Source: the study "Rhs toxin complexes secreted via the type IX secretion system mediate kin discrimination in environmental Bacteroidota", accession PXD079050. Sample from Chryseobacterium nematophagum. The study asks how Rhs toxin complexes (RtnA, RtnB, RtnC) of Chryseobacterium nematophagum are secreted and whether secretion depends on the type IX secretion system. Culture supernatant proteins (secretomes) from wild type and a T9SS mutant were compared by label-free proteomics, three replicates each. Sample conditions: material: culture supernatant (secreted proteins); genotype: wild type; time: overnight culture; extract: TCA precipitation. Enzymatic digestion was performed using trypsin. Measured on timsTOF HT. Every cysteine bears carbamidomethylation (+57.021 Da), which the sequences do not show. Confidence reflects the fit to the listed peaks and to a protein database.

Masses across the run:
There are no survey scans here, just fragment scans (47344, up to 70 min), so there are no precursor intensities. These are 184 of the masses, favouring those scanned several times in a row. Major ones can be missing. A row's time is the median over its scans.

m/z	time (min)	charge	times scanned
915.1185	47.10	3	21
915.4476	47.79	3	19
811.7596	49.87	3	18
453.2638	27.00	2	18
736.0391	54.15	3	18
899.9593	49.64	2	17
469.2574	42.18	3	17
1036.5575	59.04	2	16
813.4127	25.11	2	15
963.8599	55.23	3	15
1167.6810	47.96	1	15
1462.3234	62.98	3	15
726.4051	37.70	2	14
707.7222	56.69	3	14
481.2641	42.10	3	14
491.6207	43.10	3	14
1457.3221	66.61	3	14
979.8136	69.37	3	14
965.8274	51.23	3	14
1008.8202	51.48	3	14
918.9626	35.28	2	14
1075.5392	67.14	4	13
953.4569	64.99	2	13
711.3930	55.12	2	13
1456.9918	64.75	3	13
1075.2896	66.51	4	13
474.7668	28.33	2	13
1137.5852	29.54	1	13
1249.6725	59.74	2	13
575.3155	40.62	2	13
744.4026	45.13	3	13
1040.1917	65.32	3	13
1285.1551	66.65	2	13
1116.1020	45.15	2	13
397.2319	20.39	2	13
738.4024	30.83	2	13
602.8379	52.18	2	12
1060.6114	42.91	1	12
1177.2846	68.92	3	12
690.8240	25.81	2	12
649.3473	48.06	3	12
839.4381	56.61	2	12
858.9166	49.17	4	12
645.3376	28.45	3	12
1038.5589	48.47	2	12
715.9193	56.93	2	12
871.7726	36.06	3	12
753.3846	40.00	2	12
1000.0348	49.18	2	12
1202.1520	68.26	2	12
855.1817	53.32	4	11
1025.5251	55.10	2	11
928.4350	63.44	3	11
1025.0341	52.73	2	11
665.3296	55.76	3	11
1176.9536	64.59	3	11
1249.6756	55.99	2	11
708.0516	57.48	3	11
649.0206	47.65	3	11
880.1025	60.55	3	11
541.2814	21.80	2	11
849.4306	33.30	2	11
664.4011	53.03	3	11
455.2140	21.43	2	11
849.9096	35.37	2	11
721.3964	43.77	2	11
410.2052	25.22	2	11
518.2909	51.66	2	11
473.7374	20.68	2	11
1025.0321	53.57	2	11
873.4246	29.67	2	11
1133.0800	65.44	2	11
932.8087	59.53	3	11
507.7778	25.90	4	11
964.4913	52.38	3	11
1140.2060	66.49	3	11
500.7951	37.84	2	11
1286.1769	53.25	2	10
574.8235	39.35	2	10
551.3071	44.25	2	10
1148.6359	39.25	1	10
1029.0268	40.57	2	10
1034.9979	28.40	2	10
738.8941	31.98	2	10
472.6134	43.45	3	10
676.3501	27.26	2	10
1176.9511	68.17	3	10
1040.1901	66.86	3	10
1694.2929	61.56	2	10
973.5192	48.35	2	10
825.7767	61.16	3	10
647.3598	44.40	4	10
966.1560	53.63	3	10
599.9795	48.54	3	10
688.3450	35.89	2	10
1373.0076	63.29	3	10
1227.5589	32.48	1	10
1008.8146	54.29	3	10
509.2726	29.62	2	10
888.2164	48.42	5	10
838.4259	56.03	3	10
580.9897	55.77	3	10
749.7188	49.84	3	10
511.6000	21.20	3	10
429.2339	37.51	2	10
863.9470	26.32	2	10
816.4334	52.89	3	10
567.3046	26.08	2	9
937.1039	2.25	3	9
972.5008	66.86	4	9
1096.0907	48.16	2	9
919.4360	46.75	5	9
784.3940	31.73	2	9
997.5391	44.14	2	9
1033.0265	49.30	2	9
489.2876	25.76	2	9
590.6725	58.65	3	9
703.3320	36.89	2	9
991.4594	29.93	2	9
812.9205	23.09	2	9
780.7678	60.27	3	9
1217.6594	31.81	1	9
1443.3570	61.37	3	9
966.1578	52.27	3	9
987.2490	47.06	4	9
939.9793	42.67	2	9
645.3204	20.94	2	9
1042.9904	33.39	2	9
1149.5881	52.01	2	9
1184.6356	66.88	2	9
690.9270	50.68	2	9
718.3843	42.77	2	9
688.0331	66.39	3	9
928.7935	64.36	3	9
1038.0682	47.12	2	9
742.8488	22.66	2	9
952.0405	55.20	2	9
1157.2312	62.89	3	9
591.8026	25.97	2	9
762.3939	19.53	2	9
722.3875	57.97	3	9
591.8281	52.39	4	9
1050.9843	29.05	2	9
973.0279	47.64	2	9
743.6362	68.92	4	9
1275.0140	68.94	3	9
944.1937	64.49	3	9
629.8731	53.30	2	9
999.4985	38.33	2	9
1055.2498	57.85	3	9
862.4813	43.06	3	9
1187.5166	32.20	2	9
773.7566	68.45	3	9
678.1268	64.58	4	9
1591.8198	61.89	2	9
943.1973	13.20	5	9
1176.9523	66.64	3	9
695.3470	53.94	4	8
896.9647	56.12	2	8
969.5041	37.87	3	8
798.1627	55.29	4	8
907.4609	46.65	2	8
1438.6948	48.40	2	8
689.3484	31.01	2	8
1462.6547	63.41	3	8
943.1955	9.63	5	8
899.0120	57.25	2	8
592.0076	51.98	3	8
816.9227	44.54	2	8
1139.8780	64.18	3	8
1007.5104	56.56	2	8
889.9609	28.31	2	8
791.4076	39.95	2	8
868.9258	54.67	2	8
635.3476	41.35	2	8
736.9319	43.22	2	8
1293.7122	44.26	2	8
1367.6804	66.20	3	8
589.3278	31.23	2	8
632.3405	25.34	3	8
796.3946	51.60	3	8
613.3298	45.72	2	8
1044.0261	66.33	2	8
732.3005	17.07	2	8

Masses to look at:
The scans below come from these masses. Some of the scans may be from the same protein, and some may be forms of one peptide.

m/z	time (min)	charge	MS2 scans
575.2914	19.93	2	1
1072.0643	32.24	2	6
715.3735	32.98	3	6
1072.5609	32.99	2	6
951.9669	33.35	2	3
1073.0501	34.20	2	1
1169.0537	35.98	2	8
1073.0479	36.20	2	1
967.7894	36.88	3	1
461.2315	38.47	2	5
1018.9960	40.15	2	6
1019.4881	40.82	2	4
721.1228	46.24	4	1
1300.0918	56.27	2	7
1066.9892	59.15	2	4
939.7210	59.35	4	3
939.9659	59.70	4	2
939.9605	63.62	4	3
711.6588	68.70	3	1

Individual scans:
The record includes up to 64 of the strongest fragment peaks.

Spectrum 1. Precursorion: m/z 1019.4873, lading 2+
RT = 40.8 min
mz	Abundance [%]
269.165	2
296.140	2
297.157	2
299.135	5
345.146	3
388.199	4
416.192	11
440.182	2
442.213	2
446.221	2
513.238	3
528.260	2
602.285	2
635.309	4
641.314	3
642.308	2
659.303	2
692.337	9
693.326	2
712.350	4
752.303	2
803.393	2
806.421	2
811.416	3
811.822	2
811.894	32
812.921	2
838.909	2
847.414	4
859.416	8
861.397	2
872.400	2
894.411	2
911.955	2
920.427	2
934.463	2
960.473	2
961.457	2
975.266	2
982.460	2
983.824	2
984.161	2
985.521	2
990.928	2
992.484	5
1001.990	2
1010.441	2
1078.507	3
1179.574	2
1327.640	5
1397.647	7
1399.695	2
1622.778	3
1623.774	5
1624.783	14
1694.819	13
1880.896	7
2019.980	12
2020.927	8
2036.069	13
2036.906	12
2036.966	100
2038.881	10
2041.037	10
Assigned peaks:
- 635.309: y7
- 692.337: y8 +G
- 934.463: y10 +Q(deam)I
- 1078.507: y12 +SG
- 1179.574: y13 +T
- 1397.647: y15 +AF
- 1622.778: y18 +PGA
- 811.894: y18(2+)
- 847.414: y19(2+) +A
- 416.192: b4
- 513.238: b5 +P
- 641.314: b7 +GA
- 712.350: b8 +A
- 859.416: b9 +F
- 960.473: b10 +T
- 803.393: y18-NH3(2+)
- 838.909: y19-NH3(2+)
- 388.199: a4
- 297.157: int APGA
- 1623.774: y18 M+1
Call: SAWAPGAAFTSGQ(deam)IGSGTGTGR
Posterior probability: 85%
Protein: T9SS C-terminal target domain-containing protein (D1632_17425, A0A3M7L956)

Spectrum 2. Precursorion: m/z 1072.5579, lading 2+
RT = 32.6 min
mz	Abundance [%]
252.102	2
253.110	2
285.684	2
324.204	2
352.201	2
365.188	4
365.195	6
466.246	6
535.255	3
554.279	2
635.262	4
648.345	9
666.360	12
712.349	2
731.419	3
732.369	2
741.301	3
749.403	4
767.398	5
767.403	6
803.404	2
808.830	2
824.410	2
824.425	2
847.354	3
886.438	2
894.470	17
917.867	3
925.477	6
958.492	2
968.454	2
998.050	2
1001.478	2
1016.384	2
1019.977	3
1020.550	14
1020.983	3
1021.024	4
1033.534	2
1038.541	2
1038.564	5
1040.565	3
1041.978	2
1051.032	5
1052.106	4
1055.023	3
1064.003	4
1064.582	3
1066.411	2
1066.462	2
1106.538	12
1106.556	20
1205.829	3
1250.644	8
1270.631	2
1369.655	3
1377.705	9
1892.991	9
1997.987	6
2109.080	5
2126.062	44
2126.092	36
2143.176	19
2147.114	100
Assigned peaks:
- 894.470: y7
- 1106.556: y9 +PN(deam)
- 1377.705: y12 +GTL
- 1892.991: y17
- 365.195: b3 +NHL
- 466.246: b4 +T
- 666.360: b6 +SL
- 767.403: b7 +T
- 824.425: b8 +G
- 925.477: b9 +T
- 1038.564: b10 +L
- 1250.644: b12 +PN(deam)
- 1997.987: b18
- 535.255: b5-H2O
- 648.345: b6-H2O
- 749.403: b7-H2O
- 1020.550: b10-H2O
- 352.201: int HLT
Call: NHLTSLTGTLPN(deam)YDNNKLK
Posterior probability: 98%
Protein: T9SS C-terminal target domain-containing protein (D1632_17425, A0A3M7L956)

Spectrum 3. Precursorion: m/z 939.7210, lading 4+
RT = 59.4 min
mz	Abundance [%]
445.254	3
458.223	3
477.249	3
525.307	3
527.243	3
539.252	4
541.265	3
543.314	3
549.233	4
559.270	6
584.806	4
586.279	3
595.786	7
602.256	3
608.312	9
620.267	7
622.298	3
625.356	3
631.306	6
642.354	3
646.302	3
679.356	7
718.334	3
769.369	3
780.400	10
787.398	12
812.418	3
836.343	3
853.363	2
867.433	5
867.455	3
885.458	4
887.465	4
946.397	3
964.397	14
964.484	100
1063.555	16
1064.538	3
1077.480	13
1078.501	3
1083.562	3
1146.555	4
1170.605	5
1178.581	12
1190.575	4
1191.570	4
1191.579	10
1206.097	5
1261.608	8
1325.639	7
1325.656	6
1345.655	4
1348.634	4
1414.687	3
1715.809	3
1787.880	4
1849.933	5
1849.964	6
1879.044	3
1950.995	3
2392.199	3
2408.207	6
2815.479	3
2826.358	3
Assigned peaks:
- 445.254: y4
- 608.312: y5 +Y
- 679.356: y6 +A
- 780.400: y7 +T
- 867.433: y8 +S
- 964.484: y9 +P
- 1063.555: y10 +V
- 1178.581: y11 +D
- 1325.656: y12 +F
- 1849.933: y17
- 1950.995: y18 +T
- 2408.207: y23
- 549.233: b5
- 620.267: b6 +A
- 836.343: b8 +SE
- 964.397: b9 +Q
- 1077.480: b10 +I
- 1190.575: b11 +L
- 1261.608: b12 +A
- 1348.634: b13 +S
- 602.256: b6-H2O
- 946.397: b9-H2O
- 1787.880: b18-H2O
- 458.223: int SEQI
- 525.307: int PVTNL
- 559.270: int PTSTAT
- 1191.570: b11 M+1
Call: NGTFEASEQILASPTSTATPVTNLFDVPSTAYNGVR
Posterior probability: 99%
Protein: T9SS C-terminal target domain-containing protein (D1632_17425, A0A3M7L956)

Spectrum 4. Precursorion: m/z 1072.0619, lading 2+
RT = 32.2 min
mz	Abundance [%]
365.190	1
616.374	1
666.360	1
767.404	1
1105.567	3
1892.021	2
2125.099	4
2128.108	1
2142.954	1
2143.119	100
Against scan 2, this peptide measures about 0.99 Da lighter. Recurring here: that scan's b3, b6 and b7. Shifted by that mass: that scan's y9 to 1105.567, y17 to 1892.021.
Assigned peaks:
- 616.374: y5
- 1105.567: y9
- 1892.021: y17
- 365.190: b3 +NHL
- 666.360: b6 +TSL
- 767.404: b7 +T
- 2143.119: prec
Call: NHLTSLTGTLPNYDNNKLK
Posterior probability: 90%
Protein: T9SS C-terminal target domain-containing protein (D1632_17425, A0A3M7L956)

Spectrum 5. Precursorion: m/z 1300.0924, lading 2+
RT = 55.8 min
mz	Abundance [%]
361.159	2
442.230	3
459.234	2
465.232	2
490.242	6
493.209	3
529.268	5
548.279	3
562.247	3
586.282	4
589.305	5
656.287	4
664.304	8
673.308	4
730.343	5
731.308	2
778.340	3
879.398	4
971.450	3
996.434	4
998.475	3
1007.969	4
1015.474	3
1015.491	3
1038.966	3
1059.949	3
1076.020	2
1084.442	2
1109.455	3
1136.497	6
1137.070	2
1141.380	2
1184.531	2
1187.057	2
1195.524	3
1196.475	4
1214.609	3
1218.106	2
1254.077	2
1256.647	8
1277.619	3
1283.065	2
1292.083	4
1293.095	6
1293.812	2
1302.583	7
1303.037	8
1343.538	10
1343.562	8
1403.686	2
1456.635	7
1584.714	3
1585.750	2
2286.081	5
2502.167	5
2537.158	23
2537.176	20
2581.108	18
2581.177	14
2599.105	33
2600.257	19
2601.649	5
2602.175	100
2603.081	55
Assigned peaks:
- 490.242: y3 +EWR
- 664.304: y5 +SS
- 778.340: y6 +N
- 879.398: y7 +T
- 1109.455: y9 +DD
- 1196.475: y10 +S
- 1343.562: y11 +F
- 1456.635: y12 +I
- 1584.714: y13 +Q
- 1136.497: y20(2+)
- 442.230: b4
- 529.268: b5 +S
- 586.282: b6 +G
- 673.308: b7 +S
- 730.343: b8 +G
- 1015.491: b10 +WV
- 1256.647: b12 +QI
- 1403.686: b13 +F
- 656.287: b7-NH3
- 998.475: b10-NH3
Call: VEVNSGSGWVQIFSDDTNSSEWR
Posterior probability: 99%
Protein: T9SS C-terminal target domain-containing protein (D1632_17425, A0A3M7L956)

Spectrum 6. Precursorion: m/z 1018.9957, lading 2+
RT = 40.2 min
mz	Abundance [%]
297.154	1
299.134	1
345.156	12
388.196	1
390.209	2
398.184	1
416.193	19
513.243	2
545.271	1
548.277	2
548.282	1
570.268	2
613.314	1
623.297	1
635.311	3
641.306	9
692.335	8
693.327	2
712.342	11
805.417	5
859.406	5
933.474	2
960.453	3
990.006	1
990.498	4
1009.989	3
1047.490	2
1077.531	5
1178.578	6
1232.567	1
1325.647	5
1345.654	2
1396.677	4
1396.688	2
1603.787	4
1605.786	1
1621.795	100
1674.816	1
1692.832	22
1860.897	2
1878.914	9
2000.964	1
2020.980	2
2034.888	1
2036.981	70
Compared with scan 1, the neutral mass is about 0.98 Da lighter. Shared peaks include scan 1's b4, b5, b7, b8, b9, b10, y7 and y8. Shifted by that mass: that scan's y10 to 933.474, y12 to 1077.531, y13 to 1178.578, y15 to 1396.677, y18 to 1621.795.
Assigned peaks:
- 390.209: y4
- 548.277: y6 +GT
- 635.311: y7 +S
- 692.335: y8 +G
- 805.417: y9 +I
- 933.474: y10 +Q
- 990.498: y11 +G
- 1077.531: y12 +S
- 1178.578: y13 +T
- 1325.647: y14 +F
- 1396.677: y15 +A
- 1621.795: y18 +PGA
- 1692.832: y19 +A
- 1878.914: y20 +W
- 345.156: b3 +SAW
- 416.193: b4 +A
- 513.243: b5 +P
- 570.268: b6 +G
- 641.306: b7 +A
- 712.342: b8 +A
- 859.406: b9 +F
- 960.453: b10 +T
- 1047.490: b11 +S
- 1232.567: b13 +GQ
- 1345.654: b14 +I
- 1603.787: y18-H2O
- 1674.816: y19-H2O
- 1860.897: y20-H2O
- 398.184: b4-H2O
- 623.297: b7-H2O
- 388.196: a4
- 613.314: a7
- 1009.989: prec-H2O(2+)
- 2036.981: prec
- 297.154: int APGA
- 545.271: int PGAAFT
Call: SAWAPGAAFTSGQIGSGTGTGR
Posterior probability: 99%
Protein: T9SS C-terminal target domain-containing protein (D1632_17425, A0A3M7L956)

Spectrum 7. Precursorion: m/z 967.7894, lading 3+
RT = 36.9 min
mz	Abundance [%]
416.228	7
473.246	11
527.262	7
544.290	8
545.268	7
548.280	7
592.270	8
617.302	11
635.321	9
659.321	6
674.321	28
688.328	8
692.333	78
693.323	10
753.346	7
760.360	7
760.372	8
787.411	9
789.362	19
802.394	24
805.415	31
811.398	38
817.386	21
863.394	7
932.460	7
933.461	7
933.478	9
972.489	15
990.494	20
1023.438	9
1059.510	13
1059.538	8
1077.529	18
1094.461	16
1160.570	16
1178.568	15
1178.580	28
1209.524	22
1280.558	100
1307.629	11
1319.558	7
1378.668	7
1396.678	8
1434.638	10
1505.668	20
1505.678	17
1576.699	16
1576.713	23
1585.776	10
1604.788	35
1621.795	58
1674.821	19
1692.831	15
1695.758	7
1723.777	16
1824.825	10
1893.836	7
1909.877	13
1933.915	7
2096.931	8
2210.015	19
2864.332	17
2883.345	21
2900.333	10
Against scan 6, the neutral mass is about 864.37 Da heavier. Shared peaks include that scan's y9, y10, y11, y12, y13, y15, y18 and y19. Moved by the same mass: that scan's b3 to 1209.524 (b11 here), b4 to 1280.558 (b12 here), b6 to 1434.638 (b14 here), b7 to 1505.668 (b15 here), b8 to 1576.713 (b16 here).
Assigned peaks:
- 548.280: y6
- 635.321: y7 +S
- 692.333: y8 +G
- 805.415: y9 +I
- 933.478: y10 +Q
- 990.494: y11 +G
- 1077.529: y12 +S
- 1178.580: y13 +T
- 1396.678: y15 +AF
- 1621.795: y18 +PGA
- 811.398: y18(2+)
- 1692.831: y19 +A
- 1023.438: b10
- 1209.524: b11 +W
- 1280.558: b12 +A
- 1434.638: b14 +PG
- 1505.668: b15 +A
- 753.346: b15(2+)
- 1576.713: b16 +A
- 1723.777: b17 +F
- 1824.825: b18 +T
- 2096.931: b21 +SGQ
- 2210.015: b22 +I
- 473.246: y5-H2O
- 617.302: y7-H2O
- 674.321: y8-H2O
- 787.411: y9-H2O
- 972.489: y11-H2O
- 1059.510: y12-H2O
- 1160.570: y13-H2O
- 1307.629: y14-H2O
- 1378.668: y15-H2O
- 1604.788: y18-NH3
- 802.394: y18-H2O(2+)
- 1674.821: y19-H2O
- 1893.836: b19-H2O
Call: SVCSSTDKSAWAPGAAFTSGQIGSGTGTGR
Posterior probability: 90%
Protein: T9SS C-terminal target domain-containing protein (D1632_17425, A0A3M7L956)

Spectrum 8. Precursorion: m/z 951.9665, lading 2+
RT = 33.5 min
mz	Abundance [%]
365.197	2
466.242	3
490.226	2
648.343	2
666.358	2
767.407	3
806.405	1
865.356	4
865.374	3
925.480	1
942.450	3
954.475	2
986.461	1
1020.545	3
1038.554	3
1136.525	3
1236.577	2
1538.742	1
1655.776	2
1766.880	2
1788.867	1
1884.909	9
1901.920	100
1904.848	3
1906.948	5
Against scan 2, the neutral mass is about 241.18 Da lighter. Recurring here: that scan's b3, b4, b6, b7, b9 and b10. Moved by the same mass: that scan's y9 to 865.374 (y7 here), y12 to 1136.525 (y10 here).
Assigned peaks:
- 490.226: y4
- 865.374: y7 +PN(deam)Y
- 1136.525: y10 +GTL
- 1538.742: y14
- 1788.867: y16 +HL
- 365.197: b3 +NHL
- 466.242: b4 +T
- 666.358: b6 +SL
- 767.407: b7 +T
- 925.480: b9 +GT
- 1038.554: b10 +L
- 648.343: b6-H2O
- 806.405: b8-H2O
- 1020.545: b10-H2O
Call: NHLTSLTGTLPN(deam)YDNNK
Posterior probability: 80%
Other contenders: NHLTSLTGTLPNYDNN(deam)K 5%; NHLTSLTGTLPNYDN(deam)NK 5%
Protein: T9SS C-terminal target domain-containing protein (D1632_17425, A0A3M7L956)

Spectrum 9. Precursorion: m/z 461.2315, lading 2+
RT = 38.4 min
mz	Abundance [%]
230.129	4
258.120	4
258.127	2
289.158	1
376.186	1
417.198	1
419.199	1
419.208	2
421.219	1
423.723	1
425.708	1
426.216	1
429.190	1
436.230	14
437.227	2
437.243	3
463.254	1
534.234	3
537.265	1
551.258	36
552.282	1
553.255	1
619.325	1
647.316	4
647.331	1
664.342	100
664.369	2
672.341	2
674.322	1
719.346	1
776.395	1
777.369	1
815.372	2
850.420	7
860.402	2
Assigned peaks:
- 289.158: y2 +NR
- 436.230: y3 +F
- 551.258: y4 +D
- 664.342: y5 +I
- 850.420: y6 +W
- 425.708: y6(2+)
- 258.120: b2 +AW
- 419.199: y3-NH3
- 534.234: y4-NH3
- 647.316: y5-NH3
- 417.198: y6-NH3(2+)
- 230.129: a2
- 376.186: int IDF
Call: AWIDFNR
Posterior probability: 99%
Protein: T9SS C-terminal target domain-containing protein (D1632_17425, A0A3M7L956)

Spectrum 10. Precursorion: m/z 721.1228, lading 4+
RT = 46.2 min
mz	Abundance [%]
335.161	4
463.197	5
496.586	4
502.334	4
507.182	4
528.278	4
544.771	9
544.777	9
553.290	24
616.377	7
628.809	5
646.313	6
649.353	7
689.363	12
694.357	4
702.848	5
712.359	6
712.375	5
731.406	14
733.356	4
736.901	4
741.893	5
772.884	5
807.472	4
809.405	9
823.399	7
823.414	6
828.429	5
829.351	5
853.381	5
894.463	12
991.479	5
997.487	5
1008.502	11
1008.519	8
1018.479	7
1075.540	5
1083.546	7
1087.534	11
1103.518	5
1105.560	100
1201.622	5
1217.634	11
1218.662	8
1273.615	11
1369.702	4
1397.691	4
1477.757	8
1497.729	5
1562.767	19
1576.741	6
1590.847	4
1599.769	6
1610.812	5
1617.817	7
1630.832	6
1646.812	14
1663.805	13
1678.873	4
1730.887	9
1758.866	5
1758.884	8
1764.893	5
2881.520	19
Relative to scan 4, the neutral mass is about 738.35 Da heavier. The peaks in common include scan 4's y5 and y9. Shifted by that mass: that scan's b3 to 1103.518 (b8 here).
Assigned peaks:
- 502.334: y4
- 616.377: y5 +N
- 731.406: y6 +D
- 894.463: y7 +Y
- 1008.519: y8 +N
- 1105.560: y9 +P
- 553.290: y9(2+)
- 1218.662: y10 +L
- 1477.757: y13 +TGT
- 1590.847: y14 +L
- 463.197: b3 +FEW
- 853.381: b6 +FKN(deam)
- 1103.518: b8 +HL
- 646.313: b10(2+) +TS
- 702.848: b11(2+) +L
- 1562.767: b13 +TG
- 1663.805: b14 +T
- 991.479: y8-NH3
- 1087.534: y9-H2O
- 544.771: y9-NH3(2+)
- 1201.622: y10-NH3
- 1273.615: b10-H2O
- 772.884: b13-H2O(2+)
- 1646.812: b14-NH3
- 823.399: b14-H2O(2+)
- 1758.884: b15-H2O
- 1075.540: a8
- 507.182: int NYDN
Call: FEWFKN(deam)HLTSLTGTLPNYDNNKLK
Posterior probability: 95%
Protein: T9SS C-terminal target domain-containing protein (D1632_17425, A0A3M7L956)

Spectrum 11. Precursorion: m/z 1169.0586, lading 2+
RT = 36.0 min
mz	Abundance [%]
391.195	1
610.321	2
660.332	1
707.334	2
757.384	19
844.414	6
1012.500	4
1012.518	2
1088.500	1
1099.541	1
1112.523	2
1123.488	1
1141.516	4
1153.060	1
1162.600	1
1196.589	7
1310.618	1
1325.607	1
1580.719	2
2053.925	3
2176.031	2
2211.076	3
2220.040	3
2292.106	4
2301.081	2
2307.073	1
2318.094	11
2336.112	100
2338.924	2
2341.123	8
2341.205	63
Assigned peaks:
- 391.195: y3 +SER
- 660.332: y6 +PTA
- 757.384: y7 +P
- 844.414: y8 +S
- 1012.500: y10 +PA
- 1099.541: y11 +S
- 1196.589: y12 +P
- 1310.618: y13 +N
- 2053.925: y19
- 610.321: b5
- 1141.516: b10
- 1325.607: b12 +PS
- 1580.719: b15 +PAS
- 707.334: b6-NH3
- 1123.488: b10-H2O
Call: GILYYNDSTNPSPASPPTASER
Posterior probability: 90%
Protein: T9SS C-terminal target domain-containing protein (D1632_17425, A0A3M7L956)

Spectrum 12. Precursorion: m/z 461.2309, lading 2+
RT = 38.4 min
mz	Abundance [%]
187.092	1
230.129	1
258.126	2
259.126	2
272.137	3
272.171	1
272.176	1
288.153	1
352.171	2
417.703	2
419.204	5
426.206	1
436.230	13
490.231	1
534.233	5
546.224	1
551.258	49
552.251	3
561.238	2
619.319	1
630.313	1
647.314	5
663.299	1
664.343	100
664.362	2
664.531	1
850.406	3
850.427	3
Same precursor as scan 9 and at about the same time. Recurring here: scan 9's b2, y3, y4, y5 and y6.
Assigned peaks:
- 436.230: y3 +FNR
- 551.258: y4 +D
- 664.343: y5 +I
- 850.427: y6 +W
- 258.126: b2 +AW
- 272.137: y2-NH3
- 419.204: y3-NH3
- 534.233: y4-NH3
- 647.314: y5-NH3
- 230.129: a2
- 490.231: int IDFN
Call: AWIDFNR
Posterior probability: 99%
Protein: T9SS C-terminal target domain-containing protein (D1632_17425, A0A3M7L956)

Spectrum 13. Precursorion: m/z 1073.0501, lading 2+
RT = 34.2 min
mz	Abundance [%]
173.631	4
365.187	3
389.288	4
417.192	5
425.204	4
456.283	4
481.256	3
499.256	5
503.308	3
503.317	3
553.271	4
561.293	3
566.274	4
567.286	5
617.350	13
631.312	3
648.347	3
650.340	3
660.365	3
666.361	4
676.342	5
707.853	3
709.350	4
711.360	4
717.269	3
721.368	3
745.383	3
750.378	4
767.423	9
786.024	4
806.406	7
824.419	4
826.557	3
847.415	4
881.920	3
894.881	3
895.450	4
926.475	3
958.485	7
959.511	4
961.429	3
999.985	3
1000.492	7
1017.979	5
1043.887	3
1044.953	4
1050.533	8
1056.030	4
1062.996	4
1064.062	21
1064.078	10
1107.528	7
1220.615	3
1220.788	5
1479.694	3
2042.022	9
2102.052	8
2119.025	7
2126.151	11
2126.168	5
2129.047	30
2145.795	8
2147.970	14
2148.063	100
Compared with scan 2, this peptide measures about 0.98 Da heavier. Recurring here: that scan's b3, b6 and b8. Shifted by that mass: scan 2's y7 to 895.450, y9 to 1107.528.
Assigned peaks:
- 503.317: y4
- 617.350: y5 +N
- 895.450: y7 +YD
- 1107.528: y9 +PN(deam)
- 1220.615: y10 +L
- 365.187: b3 +NHL
- 553.271: b5 +TS
- 666.361: b6 +L
- 824.419: b8 +TG
- 999.985: b18(2+)
- 648.347: b6-H2O
- 750.378: b7-NH3
- 806.406: b8-H2O
- 1000.492: b18(2+) M+1
Call: NHLTSLTGTLPN(deam)YDNN(deam)KLK
Posterior probability: 85%
Protein: T9SS C-terminal target domain-containing protein (D1632_17425, A0A3M7L956)

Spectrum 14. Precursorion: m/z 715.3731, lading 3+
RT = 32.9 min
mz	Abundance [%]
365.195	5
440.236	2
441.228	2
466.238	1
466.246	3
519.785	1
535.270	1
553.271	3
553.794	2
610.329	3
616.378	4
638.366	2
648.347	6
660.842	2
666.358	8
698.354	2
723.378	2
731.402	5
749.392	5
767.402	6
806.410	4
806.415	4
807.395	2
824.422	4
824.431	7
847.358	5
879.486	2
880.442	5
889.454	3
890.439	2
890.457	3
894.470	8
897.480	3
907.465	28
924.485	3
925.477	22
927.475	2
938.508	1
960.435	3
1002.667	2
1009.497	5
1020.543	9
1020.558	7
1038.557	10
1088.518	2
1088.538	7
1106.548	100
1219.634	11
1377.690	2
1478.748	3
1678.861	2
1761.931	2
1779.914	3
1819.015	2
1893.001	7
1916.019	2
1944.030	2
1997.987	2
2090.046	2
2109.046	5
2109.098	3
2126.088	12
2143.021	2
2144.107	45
The same neutral mass as scan 2, in a different charge state and at about the same time. Shared peaks include that scan's b8, b9, b10, b18, y7, y9, y12 and y17.
Assigned peaks:
- 616.378: y5
- 731.402: y6 +D
- 894.470: y7 +Y
- 1009.497: y8 +N(deam)
- 1106.548: y9 +P
- 1219.634: y10 +L
- 610.329: y10(2+)
- 660.842: y11(2+) +T
- 1377.690: y12 +G
- 1478.748: y13 +T
- 1678.861: y15 +SL
- 1779.914: y16 +T
- 890.457: y16(2+)
- 1893.001: y17 +L
- 365.195: b3 +NHL
- 466.238: b4 +T
- 553.271: b5 +S
- 666.358: b6 +L
- 767.402: b7 +T
- 824.422: b8 +G
- 925.477: b9 +T
- 1038.557: b10 +L
- 519.785: b10(2+)
- 1997.987: b18
- 1088.538: y9-H2O
- 1761.931: y16-H2O
- 535.270: b5-H2O
- 648.347: b6-H2O
- 749.392: b7-H2O
- 806.415: b8-H2O
- 807.395: b8-NH3
- 907.465: b9-H2O
- 1020.543: b10-H2O
- 698.354: b13-H2O(2+)
- 638.366: a6
- 897.480: a9
- 2144.107: prec
Call: NHLTSLTGTLPN(deam)YDNNKLK
Posterior probability: 98%
Protein: T9SS C-terminal target domain-containing protein (D1632_17425, A0A3M7L956)

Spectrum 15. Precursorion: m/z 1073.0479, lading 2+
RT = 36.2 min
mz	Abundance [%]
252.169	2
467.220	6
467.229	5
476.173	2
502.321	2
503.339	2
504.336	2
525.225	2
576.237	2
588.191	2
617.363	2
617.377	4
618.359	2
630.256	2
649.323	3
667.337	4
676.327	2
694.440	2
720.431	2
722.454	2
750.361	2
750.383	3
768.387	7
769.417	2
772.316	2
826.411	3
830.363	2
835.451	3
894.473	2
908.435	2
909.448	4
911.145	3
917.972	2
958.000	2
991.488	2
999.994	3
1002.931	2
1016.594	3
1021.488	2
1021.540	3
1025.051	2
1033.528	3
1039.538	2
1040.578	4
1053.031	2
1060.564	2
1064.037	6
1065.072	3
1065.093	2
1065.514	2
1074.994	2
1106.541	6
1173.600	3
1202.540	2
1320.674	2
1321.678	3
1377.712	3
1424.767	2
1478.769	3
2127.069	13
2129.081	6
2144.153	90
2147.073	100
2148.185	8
Assigned peaks:
- 617.363: y5
- 1106.541: y9
- 1320.674: y11 +TL
- 1377.712: y12 +G
- 1478.769: y13 +T
- 467.229: b4
- 667.337: b6 +SL
- 768.387: b7 +T
- 1039.538: b10 +GTL
- 999.994: b18(2+)
- 991.488: y8-H2O
- 649.323: b6-H2O
- 750.383: b7-H2O
- 908.435: b9-H2O
- 909.448: b9-NH3
- 1021.540: b10-H2O
- 1064.037: prec-H2O(2+)
Call: N(deam)HLTSLTGTLPNYDN(deam)NKLK
Posterior probability: 35%
Other contenders: N(deam)HLTSLTGTLPNYDNN(deam)KLK 30%; N(deam)HLTSLTGTLPN(deam)YDNNKLK 25%
Protein: T9SS C-terminal target domain-containing protein (D1632_17425, A0A3M7L956)

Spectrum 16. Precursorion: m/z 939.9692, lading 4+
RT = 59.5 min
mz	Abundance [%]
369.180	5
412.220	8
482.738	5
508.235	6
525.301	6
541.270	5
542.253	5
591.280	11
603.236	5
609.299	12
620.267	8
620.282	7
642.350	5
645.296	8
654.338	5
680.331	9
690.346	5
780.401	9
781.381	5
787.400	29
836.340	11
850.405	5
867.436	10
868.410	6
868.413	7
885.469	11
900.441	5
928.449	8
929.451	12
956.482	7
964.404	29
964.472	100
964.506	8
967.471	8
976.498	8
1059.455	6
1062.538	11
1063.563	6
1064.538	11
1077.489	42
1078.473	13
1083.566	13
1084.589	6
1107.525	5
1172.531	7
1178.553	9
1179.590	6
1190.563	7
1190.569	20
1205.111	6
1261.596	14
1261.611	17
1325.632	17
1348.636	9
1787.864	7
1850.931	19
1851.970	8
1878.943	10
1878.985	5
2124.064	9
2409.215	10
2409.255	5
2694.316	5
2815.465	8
Compared with scan 3, this peptide measures about 0.99 Da heavier. The peaks in common include scan 3's b11, b12, b13, y7, y8, y9, y10 and y12. Shifted by that mass: scan 3's y17 to 1850.931, y23 to 2409.215.
Assigned peaks:
- 780.401: y7
- 867.436: y8 +S
- 964.472: y9 +P
- 482.738: y9(2+)
- 1063.563: y10 +V
- 1325.632: y12 +FD
- 1850.931: y17
- 976.498: y18(2+) +T
- 2124.064: y20 +TA
- 1062.538: y20(2+)
- 2409.215: y23 +PTS
- 1205.111: y23(2+)
- 620.267: b6
- 836.340: b8 +SE
- 964.404: b9 +Q
- 1077.489: b10 +I
- 1190.569: b11 +L
- 1261.611: b12 +A
- 1348.636: b13 +S
- 2694.316: b26
- 591.280: y5-NH3
- 850.405: y8-NH3
- 967.471: y18-H2O(2+)
- 603.236: b6-NH3
- 1059.455: b10-H2O
- 1787.864: b18-H2O
Call: NGTFEASEQILASPTSTATPVTN(deam)LFDVPSTAYNGVR
Posterior probability: 75%
Other contenders: NGTFEASEQILASPTSTATPVTNLFDVPSTAYN(deam)GVR 5%
Protein: T9SS C-terminal target domain-containing protein (D1632_17425, A0A3M7L956), if the peptide is right

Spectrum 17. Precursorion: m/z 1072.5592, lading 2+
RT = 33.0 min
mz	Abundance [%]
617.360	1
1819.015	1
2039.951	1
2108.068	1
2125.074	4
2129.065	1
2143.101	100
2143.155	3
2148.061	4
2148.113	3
Assigned peaks:
- 617.360: y5
Call: NHLTSLTGTLPNYDN(deam)NKLK
Posterior probability: 25%
Other contenders: NHLTSLTGTLPNYDNN(deam)KLK 25%
Protein: T9SS C-terminal target domain-containing protein (D1632_17425, A0A3M7L956), if the peptide is right

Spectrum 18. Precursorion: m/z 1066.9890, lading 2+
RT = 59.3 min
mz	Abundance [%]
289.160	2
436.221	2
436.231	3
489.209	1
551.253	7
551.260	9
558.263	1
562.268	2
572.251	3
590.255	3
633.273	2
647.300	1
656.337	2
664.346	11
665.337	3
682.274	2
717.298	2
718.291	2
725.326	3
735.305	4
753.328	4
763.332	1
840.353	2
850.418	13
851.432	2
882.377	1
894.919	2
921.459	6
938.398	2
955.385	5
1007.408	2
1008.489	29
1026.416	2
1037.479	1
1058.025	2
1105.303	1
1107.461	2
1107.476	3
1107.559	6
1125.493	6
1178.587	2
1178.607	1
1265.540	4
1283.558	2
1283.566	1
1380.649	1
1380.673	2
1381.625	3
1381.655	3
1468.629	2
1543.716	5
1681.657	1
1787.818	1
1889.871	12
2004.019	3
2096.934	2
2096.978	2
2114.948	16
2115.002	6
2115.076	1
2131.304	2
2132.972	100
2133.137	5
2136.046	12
Against scan 9, this peptide measures about 1211.51 Da heavier. Recurring here: scan 9's y2, y3, y4, y5 and y6.
Assigned peaks:
- 289.160: y2 +NR
- 436.231: y3 +F
- 551.260: y4 +D
- 664.346: y5 +I
- 850.418: y6 +W
- 921.459: y7 +A
- 1008.489: y8 +S
- 1107.559: y9 +V
- 1178.587: y10 +A
- 1380.649: y12 +SD
- 1543.716: y13 +Y
- 894.919: y16(2+) +GST
- 1889.871: y17 +T
- 489.209: b5
- 590.255: b6 +T
- 753.328: b7 +Y
- 840.353: b8 +S
- 955.385: b9 +D
- 1026.416: b10 +A
- 1125.493: b11 +V
- 1283.558: b13 +SA
- 572.251: b6-H2O
- 735.305: b7-H2O
- 1107.476: b11-H2O
- 1265.540: b13-H2O
- 725.326: a7
- 2132.972: prec
- 562.268: int WIDF
Call: GWTGSTYSDAVSAWIDFNR
Posterior probability: 99%
Protein: T9SS C-terminal target domain-containing protein (D1632_17425, A0A3M7L956)

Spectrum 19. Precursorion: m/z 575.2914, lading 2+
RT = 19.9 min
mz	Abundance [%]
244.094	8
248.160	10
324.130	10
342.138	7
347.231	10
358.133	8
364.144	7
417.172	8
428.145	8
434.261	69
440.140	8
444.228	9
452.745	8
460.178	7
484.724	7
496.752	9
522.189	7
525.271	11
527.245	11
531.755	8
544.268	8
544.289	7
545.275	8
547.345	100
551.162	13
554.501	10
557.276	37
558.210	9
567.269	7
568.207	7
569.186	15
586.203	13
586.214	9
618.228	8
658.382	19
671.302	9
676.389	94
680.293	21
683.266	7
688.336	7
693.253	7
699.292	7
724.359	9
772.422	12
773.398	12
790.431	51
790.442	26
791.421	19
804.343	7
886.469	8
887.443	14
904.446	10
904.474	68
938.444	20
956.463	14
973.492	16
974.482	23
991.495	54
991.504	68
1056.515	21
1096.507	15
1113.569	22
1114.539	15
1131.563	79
Assigned peaks:
- 248.160: y2 +TK
- 347.231: y3 +V
- 434.261: y4 +S
- 547.345: y5 +I
- 676.389: y6 +Q(deam)
- 790.431: y7 +N
- 904.474: y8 +N
- 452.745: y8(2+)
- 991.504: y9 +S
- 658.382: y6-H2O
- 772.422: y7-H2O
- 773.398: y7-NH3
- 886.469: y8-H2O
- 887.443: y8-NH3
- 444.228: y8-NH3(2+)
- 973.492: y9-H2O
- 974.482: y9-NH3
- 342.138: b4-H2O
- 586.214: b6-NH3
- 699.292: b7-NH3
- 244.094: int NQ(deam)
- 358.133: int NNQ(deam)
- 417.172: int TSNN
Call: GTSNNQ(deam)ISVTK
Posterior probability: 98%
Protein: T9SS C-terminal target domain-containing protein (D1632_17425, A0A3M7L956)

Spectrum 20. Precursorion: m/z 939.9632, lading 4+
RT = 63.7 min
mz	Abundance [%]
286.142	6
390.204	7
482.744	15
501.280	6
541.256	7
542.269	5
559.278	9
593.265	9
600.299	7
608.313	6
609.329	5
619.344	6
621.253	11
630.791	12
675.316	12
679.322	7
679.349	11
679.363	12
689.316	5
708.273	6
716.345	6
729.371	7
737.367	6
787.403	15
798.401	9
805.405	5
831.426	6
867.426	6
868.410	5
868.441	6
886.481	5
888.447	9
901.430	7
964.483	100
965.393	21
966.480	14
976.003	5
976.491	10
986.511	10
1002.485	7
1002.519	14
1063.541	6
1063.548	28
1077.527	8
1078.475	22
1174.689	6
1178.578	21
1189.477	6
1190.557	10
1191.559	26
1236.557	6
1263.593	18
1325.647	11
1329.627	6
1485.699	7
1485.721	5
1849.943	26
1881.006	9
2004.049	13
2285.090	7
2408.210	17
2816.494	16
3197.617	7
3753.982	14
Against scan 3, the neutral mass is about 0.97 Da heavier. Recurring here: scan 3's y6, y8, y9, y10, y11, y12, y17 and y23. Shifted by that mass: that scan's b11 to 1191.559.
Assigned peaks:
- 608.313: y5
- 679.349: y6 +A
- 867.426: y8 +ST
- 964.483: y9 +P
- 482.744: y9(2+)
- 1063.548: y10 +V
- 1178.578: y11 +D
- 1325.647: y12 +F
- 1849.943: y17
- 976.003: y18(2+) +T
- 2408.210: y23
- 621.253: b6
- 708.273: b7 +S
- 965.393: b9 +EQ
- 1078.475: b10 +I
- 1191.559: b11 +L
- 868.441: y16-NH3(2+)
- 2004.049: y19-H2O
- 1002.519: y19-H2O(2+)
Call: N(deam)GTFEASEQILASPTSTATPVTNLFDVPSTAYNGVR
Posterior probability: 80%
Protein: T9SS C-terminal target domain-containing protein (D1632_17425, A0A3M7L956), if the peptide is right

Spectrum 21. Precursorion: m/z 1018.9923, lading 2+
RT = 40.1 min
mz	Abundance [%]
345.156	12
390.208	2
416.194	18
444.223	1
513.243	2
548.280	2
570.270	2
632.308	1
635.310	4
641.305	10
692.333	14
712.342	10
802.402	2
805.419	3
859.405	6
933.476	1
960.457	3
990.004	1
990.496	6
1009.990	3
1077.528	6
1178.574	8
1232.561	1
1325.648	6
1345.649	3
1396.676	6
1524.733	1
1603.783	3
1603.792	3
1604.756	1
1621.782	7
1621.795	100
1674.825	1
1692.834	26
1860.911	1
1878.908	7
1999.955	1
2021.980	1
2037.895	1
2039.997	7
The same precursor as scan 6 and at about the same time. Recurring here: scan 6's y11, y12, y13, y14, y15, y18, y19 and y20.
Assigned peaks:
- 390.208: y4
- 548.280: y6 +GT
- 635.310: y7 +S
- 692.333: y8 +G
- 805.419: y9 +I
- 933.476: y10 +Q
- 990.496: y11 +G
- 1077.528: y12 +S
- 1178.574: y13 +T
- 1325.648: y14 +F
- 1396.676: y15 +A
- 1524.733: y17 +GA
- 1621.795: y18 +P
- 1692.834: y19 +A
- 1878.908: y20 +W
- 345.156: b3 +SAW
- 416.194: b4 +A
- 513.243: b5 +P
- 570.270: b6 +G
- 641.305: b7 +A
- 712.342: b8 +A
- 859.405: b9 +F
- 960.457: b10 +T
- 1232.561: b13 +SGQ
- 1345.649: b14 +I
- 1603.783: y18-H2O
- 1604.756: y18-NH3
- 802.402: y18-H2O(2+)
- 1674.825: y19-H2O
- 1860.911: y20-H2O
- 1009.990: prec-H2O(2+)
- 444.223: int PGAAF
Call: SAWAPGAAFTSGQIGSGTGTGR
Posterior probability: 99%
Protein: T9SS C-terminal target domain-containing protein (D1632_17425, A0A3M7L956)

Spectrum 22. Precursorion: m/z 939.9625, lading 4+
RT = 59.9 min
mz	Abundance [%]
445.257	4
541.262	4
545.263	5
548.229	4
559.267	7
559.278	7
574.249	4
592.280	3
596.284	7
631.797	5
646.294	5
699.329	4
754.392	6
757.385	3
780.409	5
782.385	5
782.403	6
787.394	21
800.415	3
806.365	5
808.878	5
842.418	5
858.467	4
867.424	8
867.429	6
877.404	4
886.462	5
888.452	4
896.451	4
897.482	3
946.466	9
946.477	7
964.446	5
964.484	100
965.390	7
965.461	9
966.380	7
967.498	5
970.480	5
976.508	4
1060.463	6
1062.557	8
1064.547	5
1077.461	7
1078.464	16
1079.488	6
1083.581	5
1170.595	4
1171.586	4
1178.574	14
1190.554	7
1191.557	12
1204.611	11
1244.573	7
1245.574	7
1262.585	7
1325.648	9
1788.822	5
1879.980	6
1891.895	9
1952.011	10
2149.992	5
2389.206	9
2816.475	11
Compared with scan 3, the neutral mass is about 0.97 Da heavier. Shared peaks include scan 3's y4, y7, y8, y9, y11 and y12. Shifted by that mass: scan 3's b10 to 1078.464, b11 to 1191.557, b12 to 1262.585.
Assigned peaks:
- 445.257: y4
- 780.409: y7 +TAY
- 867.429: y8 +S
- 964.484: y9 +P
- 1178.574: y11 +DV
- 1325.648: y12 +F
- 1204.611: y23(2+)
- 965.390: b9
- 1078.464: b10 +I
- 1191.557: b11 +L
- 1262.585: b12 +A
- 946.477: y9-H2O
- 967.498: y18-NH3(2+)
- 1060.463: b10-H2O
- 1244.573: b12-H2O
- 1245.574: b12-NH3
- 1788.822: b18-H2O
Call: N(deam)GTFEASEQILASPTSTATPVTNLFDVPSTAYNGVR
Posterior probability: 60%
Other contenders: NGTFEASEQ(deam)ILASPTSTATPVTNLFDVPSTAYNGVR 25%
Protein: T9SS C-terminal target domain-containing protein (D1632_17425, A0A3M7L956)

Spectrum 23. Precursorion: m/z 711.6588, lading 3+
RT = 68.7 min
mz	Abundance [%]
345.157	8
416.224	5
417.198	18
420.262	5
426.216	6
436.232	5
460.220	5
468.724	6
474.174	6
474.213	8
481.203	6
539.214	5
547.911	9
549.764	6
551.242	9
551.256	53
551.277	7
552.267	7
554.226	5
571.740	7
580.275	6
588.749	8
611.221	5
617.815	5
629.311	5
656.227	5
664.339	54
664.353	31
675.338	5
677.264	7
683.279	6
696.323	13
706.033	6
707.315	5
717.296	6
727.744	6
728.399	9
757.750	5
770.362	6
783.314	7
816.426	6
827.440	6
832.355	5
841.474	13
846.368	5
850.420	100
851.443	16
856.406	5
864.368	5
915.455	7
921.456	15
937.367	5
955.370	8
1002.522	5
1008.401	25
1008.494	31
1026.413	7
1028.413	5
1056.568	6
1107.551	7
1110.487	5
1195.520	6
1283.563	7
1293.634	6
The same neutral mass as scan 18, at another charge, but 9 min later. Shared peaks include scan 18's b13, y3, y4, y5, y6, y7, y8 and y9.
Assigned peaks:
- 436.232: y3 +FNR
- 551.256: y4 +D
- 664.339: y5 +I
- 850.420: y6 +W
- 921.456: y7 +A
- 1008.494: y8 +S
- 1107.551: y9 +V
- 1293.634: y11 +DA
- 345.157: b3 +GWT
- 955.370: b9
- 1026.413: b10 +A
- 1283.563: b13 +VSA
- 417.198: y6-NH3(2+)
- 937.367: b9-H2O
- 1008.401: b10-H2O
Call: GWTGSTYSDAVSAWIDFNR
Posterior probability: 99%
Protein: T9SS C-terminal target domain-containing protein (D1632_17425, A0A3M7L956)

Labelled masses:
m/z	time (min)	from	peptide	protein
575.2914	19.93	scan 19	GTSNNQ(deam)ISVTK	T9SS C-terminal target domain-containing protein (A0A3M7L956)
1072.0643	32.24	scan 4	NHLTSLTGTLPNYDNNKLK	T9SS C-terminal target domain-containing protein (A0A3M7L956)
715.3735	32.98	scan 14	NHLTSLTGTLPN(deam)YDNNKLK	T9SS C-terminal target domain-containing protein (A0A3M7L956)
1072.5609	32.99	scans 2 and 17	NHLTSLTGTLPN(deam)YDNNKLK	T9SS C-terminal target domain-containing protein (A0A3M7L956)
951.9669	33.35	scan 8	NHLTSLTGTLPN(deam)YDNNK (site uncertain)	T9SS C-terminal target domain-containing protein (A0A3M7L956)
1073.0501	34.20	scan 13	NHLTSLTGTLPN(deam)YDNN(deam)KLK	T9SS C-terminal target domain-containing protein (A0A3M7L956)
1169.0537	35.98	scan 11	GILYYNDSTNPSPASPPTASER	T9SS C-terminal target domain-containing protein (A0A3M7L956)
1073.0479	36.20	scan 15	N(deam)HLTSLTGTLPNYDN(deam)NKLK (site uncertain)	T9SS C-terminal target domain-containing protein (A0A3M7L956)
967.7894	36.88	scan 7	SVCSSTDKSAWAPGAAFTSGQIGSGTGTGR	T9SS C-terminal target domain-containing protein (A0A3M7L956)
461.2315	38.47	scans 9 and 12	AWIDFNR	T9SS C-terminal target domain-containing protein (A0A3M7L956)
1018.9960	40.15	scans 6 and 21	SAWAPGAAFTSGQIGSGTGTGR	T9SS C-terminal target domain-containing protein (A0A3M7L956)
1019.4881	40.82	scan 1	SAWAPGAAFTSGQ(deam)IGSGTGTGR	T9SS C-terminal target domain-containing protein (A0A3M7L956)
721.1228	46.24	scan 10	FEWFKN(deam)HLTSLTGTLPNYDNNKLK	T9SS C-terminal target domain-containing protein (A0A3M7L956)
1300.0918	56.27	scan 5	VEVNSGSGWVQIFSDDTNSSEWR	T9SS C-terminal target domain-containing protein (A0A3M7L956)
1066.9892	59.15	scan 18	GWTGSTYSDAVSAWIDFNR	T9SS C-terminal target domain-containing protein (A0A3M7L956)
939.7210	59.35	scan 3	NGTFEASEQILASPTSTATPVTNLFDVPSTAYNGVR	T9SS C-terminal target domain-containing protein (A0A3M7L956)
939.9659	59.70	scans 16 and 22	NGTFEASEQILASPTSTATPVTN(deam)LFDVPSTAYNGVR (uncertain)	T9SS C-terminal target domain-containing protein (A0A3M7L956), if the peptide is right
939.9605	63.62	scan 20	N(deam)GTFEASEQILASPTSTATPVTNLFDVPSTAYNGVR (uncertain)	T9SS C-terminal target domain-containing protein (A0A3M7L956), if the peptide is right
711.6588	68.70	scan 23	GWTGSTYSDAVSAWIDFNR	T9SS C-terminal target domain-containing protein (A0A3M7L956)

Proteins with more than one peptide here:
- Scans 1, 2, 3, 4, 5, 6, 7, 8, 9, 10, 11, 12, 13, 14, 15, 18, 19, 21, 22 and 23: 11 peptides of T9SS C-terminal target domain-containing protein (D1632_17425, A0A3M7L956). These scans cover residues 115-161, 280-309, 446-467, 632-642, 655-661 and 896-950 of its 1504 residues. Scans 16, 17 and 20 may belong here too.